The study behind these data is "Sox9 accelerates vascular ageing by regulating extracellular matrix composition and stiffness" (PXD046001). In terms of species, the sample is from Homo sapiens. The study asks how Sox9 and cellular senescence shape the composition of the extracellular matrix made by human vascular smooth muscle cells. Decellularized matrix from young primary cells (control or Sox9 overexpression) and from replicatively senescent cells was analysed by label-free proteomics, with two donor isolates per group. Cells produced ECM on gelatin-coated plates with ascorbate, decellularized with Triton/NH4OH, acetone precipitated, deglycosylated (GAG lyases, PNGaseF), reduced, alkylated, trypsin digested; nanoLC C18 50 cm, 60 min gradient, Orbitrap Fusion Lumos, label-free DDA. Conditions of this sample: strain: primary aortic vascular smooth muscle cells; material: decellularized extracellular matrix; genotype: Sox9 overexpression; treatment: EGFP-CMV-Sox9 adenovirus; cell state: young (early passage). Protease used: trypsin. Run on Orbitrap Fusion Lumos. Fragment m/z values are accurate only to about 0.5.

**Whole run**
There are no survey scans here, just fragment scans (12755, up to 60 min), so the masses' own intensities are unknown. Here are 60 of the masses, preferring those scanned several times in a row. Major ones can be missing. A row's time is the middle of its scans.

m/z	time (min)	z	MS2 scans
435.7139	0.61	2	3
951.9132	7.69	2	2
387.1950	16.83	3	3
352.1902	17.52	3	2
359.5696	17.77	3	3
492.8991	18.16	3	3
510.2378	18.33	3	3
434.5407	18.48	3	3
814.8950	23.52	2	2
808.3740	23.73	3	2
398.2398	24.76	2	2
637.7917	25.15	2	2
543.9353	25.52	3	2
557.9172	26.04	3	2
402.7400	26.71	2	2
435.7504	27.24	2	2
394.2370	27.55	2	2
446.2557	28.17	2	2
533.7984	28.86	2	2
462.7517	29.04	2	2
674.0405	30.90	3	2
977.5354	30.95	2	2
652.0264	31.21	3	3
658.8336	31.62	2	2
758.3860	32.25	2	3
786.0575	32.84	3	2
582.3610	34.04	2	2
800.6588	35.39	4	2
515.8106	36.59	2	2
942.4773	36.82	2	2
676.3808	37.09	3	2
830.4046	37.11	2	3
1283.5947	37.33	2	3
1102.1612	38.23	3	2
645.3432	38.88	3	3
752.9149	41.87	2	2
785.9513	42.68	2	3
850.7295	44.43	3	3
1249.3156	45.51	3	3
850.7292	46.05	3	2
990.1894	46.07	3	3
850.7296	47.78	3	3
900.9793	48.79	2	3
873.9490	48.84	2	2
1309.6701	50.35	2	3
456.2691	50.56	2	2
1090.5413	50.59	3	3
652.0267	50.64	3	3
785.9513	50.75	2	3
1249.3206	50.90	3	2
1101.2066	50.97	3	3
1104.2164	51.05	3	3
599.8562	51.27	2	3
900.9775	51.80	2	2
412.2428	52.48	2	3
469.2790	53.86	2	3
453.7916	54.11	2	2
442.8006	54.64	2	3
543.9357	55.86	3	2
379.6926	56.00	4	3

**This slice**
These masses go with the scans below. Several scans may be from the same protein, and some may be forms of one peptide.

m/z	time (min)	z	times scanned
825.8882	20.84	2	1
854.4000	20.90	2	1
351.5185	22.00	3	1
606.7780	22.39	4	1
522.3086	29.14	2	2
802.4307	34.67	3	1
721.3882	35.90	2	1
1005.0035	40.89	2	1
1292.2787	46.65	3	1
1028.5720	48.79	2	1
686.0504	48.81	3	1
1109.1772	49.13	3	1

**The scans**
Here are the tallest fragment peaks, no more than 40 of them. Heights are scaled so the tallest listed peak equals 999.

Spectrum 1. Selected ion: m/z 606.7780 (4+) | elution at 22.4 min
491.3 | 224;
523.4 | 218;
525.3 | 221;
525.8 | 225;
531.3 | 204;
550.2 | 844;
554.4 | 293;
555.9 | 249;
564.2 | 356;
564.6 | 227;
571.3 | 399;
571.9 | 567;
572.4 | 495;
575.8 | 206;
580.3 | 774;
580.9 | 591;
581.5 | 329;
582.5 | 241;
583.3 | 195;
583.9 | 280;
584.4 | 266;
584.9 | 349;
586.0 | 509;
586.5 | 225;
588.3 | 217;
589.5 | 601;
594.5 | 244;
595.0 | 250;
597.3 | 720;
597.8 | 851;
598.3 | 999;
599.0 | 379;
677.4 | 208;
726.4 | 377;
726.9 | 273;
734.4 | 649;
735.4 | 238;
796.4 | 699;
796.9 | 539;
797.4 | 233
Candidate: no reliable match

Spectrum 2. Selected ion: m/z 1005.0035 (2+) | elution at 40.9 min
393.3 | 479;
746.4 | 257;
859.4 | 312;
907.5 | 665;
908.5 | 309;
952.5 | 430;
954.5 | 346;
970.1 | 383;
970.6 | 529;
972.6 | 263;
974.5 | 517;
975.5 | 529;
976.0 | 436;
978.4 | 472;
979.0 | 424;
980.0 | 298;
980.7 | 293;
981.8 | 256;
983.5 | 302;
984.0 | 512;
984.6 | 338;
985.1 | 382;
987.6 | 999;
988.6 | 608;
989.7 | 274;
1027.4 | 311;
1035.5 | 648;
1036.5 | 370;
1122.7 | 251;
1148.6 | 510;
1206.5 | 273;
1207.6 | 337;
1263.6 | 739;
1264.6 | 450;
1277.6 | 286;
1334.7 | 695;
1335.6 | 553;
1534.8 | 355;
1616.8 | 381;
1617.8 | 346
Candidate: VFEVSLADLQND(cam)EVAFR (0.25) / VFEVSLADLQNDE(cam)VAFR (0.15)
Peak assignments (first sequence):
mz,ion
393.3,y3 +AFR
907.5,y7
1035.5,y8 +Q
1148.6,y9 +L
1263.6,y10 +D
1334.7,y11 +A
1534.8,y13 +SL
746.4,b7
974.5,b9 +DL
1616.8,b14
908.5,y7 iso1
1036.5,y8 iso1
1264.6,y10 iso1
1335.6,y11 iso1
1617.8,b14 iso1

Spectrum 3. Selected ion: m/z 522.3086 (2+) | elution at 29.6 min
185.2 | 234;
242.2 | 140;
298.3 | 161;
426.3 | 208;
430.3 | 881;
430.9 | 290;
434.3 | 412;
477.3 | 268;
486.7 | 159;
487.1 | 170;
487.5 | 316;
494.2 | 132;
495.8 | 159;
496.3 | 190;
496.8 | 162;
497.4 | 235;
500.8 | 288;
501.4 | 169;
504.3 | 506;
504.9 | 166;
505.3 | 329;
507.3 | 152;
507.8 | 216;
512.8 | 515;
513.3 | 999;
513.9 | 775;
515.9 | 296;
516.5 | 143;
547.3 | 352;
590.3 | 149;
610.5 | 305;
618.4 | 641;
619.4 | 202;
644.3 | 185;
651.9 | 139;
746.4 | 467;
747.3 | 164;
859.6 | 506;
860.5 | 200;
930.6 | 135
Candidate: LALQALTE(cam)K (0.65) / LALQALTEK(cam) (0.05)
Peak assignments (first sequence):
mz,ion
434.3,y3 +TE(cam)K
547.3,y4 +L
618.4,y5 +A
746.4,y6 +Q
859.6,y7 +L
430.3,y7^2
930.6,y8 +A
185.2,b2 +LA
298.3,b3 +L
426.3,b4 +Q
497.4,b5 +A
610.5,b6 +L
513.3,parent-H2O^2
619.4,y5 iso1
747.3,y6 iso1
860.5,y7 iso1

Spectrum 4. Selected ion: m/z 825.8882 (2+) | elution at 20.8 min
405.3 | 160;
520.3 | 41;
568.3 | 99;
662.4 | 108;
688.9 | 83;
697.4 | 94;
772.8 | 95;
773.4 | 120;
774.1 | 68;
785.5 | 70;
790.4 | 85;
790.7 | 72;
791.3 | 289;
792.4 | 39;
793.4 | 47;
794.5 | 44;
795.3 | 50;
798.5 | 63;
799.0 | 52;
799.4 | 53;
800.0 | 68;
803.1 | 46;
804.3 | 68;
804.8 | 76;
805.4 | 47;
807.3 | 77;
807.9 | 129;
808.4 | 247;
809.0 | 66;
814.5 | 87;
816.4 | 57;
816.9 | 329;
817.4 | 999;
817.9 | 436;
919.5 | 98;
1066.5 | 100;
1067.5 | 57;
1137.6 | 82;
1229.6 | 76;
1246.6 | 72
Candidate: QEQQAFKEAADTER (0.99)
Peak assignments:
mz,ion
405.3,y3 +TER
520.3,y4 +D
662.4,y6 +AA
791.3,y7 +E
919.5,y8 +K
1066.5,y9 +F
1137.6,y10 +A
697.4,y12^2 +QQ
1246.6,b11
773.4,y7-H2O
568.3,b5-NH3
1229.6,b11-NH3
816.9,parent-H2O^2
792.4,y7 iso1
1067.5,y9 iso1

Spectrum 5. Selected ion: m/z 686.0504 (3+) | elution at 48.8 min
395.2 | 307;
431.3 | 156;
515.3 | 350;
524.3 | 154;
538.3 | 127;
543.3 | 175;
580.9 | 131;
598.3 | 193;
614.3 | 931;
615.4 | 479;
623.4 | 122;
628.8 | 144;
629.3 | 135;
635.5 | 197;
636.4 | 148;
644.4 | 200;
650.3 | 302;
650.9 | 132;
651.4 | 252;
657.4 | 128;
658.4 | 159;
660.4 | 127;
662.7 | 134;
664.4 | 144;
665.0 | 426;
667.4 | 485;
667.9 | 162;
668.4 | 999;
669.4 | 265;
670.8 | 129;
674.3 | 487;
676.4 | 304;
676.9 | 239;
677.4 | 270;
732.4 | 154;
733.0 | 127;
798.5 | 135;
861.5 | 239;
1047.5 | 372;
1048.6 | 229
Candidate: VLTEEVFIYTPLLSYLR (0.60)
Peak assignments:
mz,ion
538.3,y4
861.5,y7 +PLL
431.3,y7^2
598.3,b10^2

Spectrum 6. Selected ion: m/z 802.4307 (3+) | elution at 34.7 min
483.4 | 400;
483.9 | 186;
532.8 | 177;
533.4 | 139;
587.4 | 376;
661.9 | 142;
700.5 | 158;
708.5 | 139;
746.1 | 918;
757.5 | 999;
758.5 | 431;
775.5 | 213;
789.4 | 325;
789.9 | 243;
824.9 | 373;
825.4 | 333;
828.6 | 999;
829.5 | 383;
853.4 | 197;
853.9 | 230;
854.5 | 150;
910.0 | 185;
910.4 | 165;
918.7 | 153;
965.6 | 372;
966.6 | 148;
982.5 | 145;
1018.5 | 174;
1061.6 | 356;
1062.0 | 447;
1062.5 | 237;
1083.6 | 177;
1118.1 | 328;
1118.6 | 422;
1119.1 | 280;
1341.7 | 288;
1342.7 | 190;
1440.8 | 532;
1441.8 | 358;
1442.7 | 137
Candidate: AVLSAEQLRDEEVHAGLGELLR (0.99)
Peak assignments:
mz,ion
587.4,y5
700.5,y6 +L
757.5,y7 +G
828.6,y8 +A
965.6,y9 +H
483.4,y9^2
532.8,y10^2 +V
661.9,y12^2 +EE
982.5,y17^2
1018.5,y18^2 +A
1062.0,y19^2 +S
1118.1,y20^2 +L
746.1,y20^3
1083.6,b10
1341.7,b12 +EE
1440.8,b13 +V
789.4,b14^2 +H
824.9,b15^2 +A
853.4,b16^2 +G
910.0,b17^2 +L
758.5,y7 iso1
829.5,y8 iso1
966.6,y9 iso1
1342.7,b12 iso1
1441.8,b13 iso1

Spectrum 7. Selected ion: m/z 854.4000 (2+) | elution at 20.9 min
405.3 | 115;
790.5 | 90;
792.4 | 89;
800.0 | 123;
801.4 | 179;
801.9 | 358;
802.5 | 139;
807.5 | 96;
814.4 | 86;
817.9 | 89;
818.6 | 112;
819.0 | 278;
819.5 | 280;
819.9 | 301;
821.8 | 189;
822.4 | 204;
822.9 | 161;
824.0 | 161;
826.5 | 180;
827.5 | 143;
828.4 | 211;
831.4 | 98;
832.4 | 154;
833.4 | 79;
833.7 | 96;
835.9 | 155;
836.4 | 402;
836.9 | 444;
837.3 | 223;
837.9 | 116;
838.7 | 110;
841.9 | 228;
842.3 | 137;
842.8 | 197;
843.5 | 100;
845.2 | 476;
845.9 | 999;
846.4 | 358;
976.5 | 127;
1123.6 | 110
Candidate: QEQQAFKEAAD(cam)TER (0.20) / QEQQAFKE(cam)AADTER (0.15)
Peak assignments (first sequence):
mz,ion
405.3,y3 +TER
976.5,y8
1123.6,y9 +F
790.5,y13^2
831.4,y7-NH3
842.3,b7-H2O
845.2,parent-H2O^2

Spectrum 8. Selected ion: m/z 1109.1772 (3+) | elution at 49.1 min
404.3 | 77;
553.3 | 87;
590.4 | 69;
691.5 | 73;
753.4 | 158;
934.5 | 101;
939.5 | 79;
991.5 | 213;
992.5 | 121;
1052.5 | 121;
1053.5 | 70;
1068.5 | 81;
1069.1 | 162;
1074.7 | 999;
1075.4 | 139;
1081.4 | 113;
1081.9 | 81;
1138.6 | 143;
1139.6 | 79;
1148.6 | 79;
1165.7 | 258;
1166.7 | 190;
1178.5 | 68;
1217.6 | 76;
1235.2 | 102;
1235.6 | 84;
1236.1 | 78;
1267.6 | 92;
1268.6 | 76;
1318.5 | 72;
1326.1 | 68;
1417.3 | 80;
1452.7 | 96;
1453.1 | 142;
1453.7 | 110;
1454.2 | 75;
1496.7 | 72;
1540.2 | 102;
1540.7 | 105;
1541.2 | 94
Candidate: (cam)-SGTIFDNFLITNDEAYAEEFGNETWGVTK (0.20) / SGTIFD(cam)NFLITNDEAYAEEFGNETWGVTK (0.15)
Peak assignments (first sequence):
mz,ion
404.3,y4
590.4,y5 +W
691.5,y6 +T
934.5,y8 +NE
991.5,y9 +G
1138.6,y10 +F
1267.6,y11 +E
1081.4,y19^2
939.5,b8
1052.5,b9 +L
1165.7,b10 +I
1540.2,b27^2
1148.6,b10-NH3
1452.7,b25-H2O^2
992.5,y9 iso1
1053.5,b9 iso1
1139.6,y10 iso1
1166.7,b10 iso1
1268.6,y11 iso1

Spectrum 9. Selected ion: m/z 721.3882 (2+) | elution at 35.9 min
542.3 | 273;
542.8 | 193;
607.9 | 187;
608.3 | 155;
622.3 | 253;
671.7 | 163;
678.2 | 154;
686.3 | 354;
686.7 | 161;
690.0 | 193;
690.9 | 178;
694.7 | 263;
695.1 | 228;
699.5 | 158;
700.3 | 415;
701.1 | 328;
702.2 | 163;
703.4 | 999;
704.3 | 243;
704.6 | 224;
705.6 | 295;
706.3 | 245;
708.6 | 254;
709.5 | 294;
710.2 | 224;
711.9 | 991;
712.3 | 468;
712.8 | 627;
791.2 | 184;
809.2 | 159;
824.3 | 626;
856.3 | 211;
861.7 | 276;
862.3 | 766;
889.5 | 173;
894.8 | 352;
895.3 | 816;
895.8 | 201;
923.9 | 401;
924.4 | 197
Candidate: TGNHVLSM(ox)ARLAR (0.90)
Peak assignments:
mz,ion
622.3,b6
709.5,b7 +S
856.3,b8 +M(ox)
712.3,parent-H2O^2

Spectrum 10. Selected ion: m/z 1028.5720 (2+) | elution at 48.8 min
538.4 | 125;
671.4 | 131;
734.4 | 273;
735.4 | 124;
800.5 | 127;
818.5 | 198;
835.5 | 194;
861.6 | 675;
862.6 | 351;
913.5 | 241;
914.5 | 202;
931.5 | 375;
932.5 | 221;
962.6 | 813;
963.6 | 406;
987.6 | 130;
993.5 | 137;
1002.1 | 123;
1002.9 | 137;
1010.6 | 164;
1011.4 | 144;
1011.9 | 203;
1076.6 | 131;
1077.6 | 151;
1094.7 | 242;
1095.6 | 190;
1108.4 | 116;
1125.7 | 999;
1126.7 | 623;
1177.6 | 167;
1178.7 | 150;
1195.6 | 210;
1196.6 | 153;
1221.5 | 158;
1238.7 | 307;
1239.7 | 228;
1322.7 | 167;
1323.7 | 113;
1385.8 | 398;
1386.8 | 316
Candidate: VLTEEVFIYTPLLSYLR (0.90)
Peak assignments:
mz,ion
538.4,y4
861.6,y7 +PLL
962.6,y8 +T
1125.7,y9 +Y
1238.7,y10 +I
1385.8,y11 +F
671.4,b6
818.5,b7 +F
931.5,b8 +I
1094.7,b9 +Y
1195.6,b10 +T
800.5,b7-H2O
1076.6,b9-H2O
1177.6,b10-H2O
913.5,b8-H2O or y15-H2O^2
862.6,y7 iso1
932.5,b8 iso1
963.6,y8 iso1
1095.6,b9 iso1
1126.7,y9 iso1
1178.7,b10-H2O iso1
1196.6,b10 iso1
1239.7,y10 iso1
1386.8,y11 iso1

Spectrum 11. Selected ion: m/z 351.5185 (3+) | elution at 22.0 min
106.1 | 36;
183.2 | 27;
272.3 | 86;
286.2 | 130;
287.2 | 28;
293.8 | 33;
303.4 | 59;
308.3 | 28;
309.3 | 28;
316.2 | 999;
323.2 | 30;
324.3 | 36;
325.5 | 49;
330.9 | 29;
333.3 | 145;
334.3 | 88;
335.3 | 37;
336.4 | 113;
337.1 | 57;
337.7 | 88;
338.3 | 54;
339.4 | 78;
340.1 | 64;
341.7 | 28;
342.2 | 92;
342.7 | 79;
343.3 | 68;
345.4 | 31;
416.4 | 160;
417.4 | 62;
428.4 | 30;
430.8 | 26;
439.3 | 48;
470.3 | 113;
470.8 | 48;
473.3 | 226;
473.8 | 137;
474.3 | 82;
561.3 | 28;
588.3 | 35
Candidate: VATPFGGFEK (0.60)
Peak assignments:
mz,ion
342.7,y6^2
272.3,b3 +VAT
316.2,b7^2

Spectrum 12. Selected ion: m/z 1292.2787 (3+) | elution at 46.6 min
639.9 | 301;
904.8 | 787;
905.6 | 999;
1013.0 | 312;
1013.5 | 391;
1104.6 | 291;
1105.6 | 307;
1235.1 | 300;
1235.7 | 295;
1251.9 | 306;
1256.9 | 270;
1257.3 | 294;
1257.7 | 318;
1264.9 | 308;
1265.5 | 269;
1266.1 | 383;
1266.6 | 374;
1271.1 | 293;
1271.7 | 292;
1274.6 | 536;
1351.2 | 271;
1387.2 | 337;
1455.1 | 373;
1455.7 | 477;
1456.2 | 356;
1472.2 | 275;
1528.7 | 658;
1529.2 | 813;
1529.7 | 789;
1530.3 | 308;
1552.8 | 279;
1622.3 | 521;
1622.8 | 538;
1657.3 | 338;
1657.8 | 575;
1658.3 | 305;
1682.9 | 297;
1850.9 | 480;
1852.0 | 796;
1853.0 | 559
Candidate: D(cam)LYLASVFHATAFELDTDGNPFDQDIYGREELR (0.25) / (cam)-DLYLASVFHATAFELDTDGNPFDQDIYGREELR (0.15)
Peak assignments (first sequence):
mz,ion
639.9,y10^2
1013.0,y17^2
1264.9,y21^2
1351.2,y23^2 +TA
1455.1,y25^2 +HA
1529.2,y26^2 +F
1657.3,y29^2 +ASV
1105.6,y29^3
1852.0,y32^2 +LYL
1235.1,y32^3
1622.8,b14
1104.6,b29-H2O^3
1850.9,b16 or b32^2

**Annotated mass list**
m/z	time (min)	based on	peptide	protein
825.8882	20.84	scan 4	QEQQAFKEAADTER	CKAP4
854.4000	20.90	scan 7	QEQQAFKEAAD(cam)TER (only a guess)	CKAP4, if the peptide is right
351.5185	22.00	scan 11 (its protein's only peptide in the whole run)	VATPFGGFEK (uncertain)	MYOZ2, if the peptide is right (rests on one peptide)
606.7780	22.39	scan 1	unassigned	-
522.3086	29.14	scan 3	LALQALTE(cam)K (uncertain)	CKAP4, if the peptide is right
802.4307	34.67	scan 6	AVLSAEQLRDEEVHAGLGELLR	SERPINH1
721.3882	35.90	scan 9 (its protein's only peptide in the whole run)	TGNHVLSM(ox)ARLAR	CPNE5 (rests on one peptide)
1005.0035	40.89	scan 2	VFEVSLADLQND(cam)EVAFR (only a guess)	RPS3A, if the peptide is right
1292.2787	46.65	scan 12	D(cam)LYLASVFHATAFELDTDGNPFDQDIYGREELR (only a guess)	SERPINH1, if the peptide is right
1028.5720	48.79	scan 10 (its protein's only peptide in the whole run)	VLTEEVFIYTPLLSYLR	LRRC17 (rests on one peptide)
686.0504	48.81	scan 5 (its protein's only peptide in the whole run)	VLTEEVFIYTPLLSYLR (uncertain)	LRRC17, if the peptide is right (rests on one peptide)
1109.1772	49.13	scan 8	(cam)-SGTIFDNFLITNDEAYAEEFGNETWGVTK (only a guess)	CALR, if the peptide is right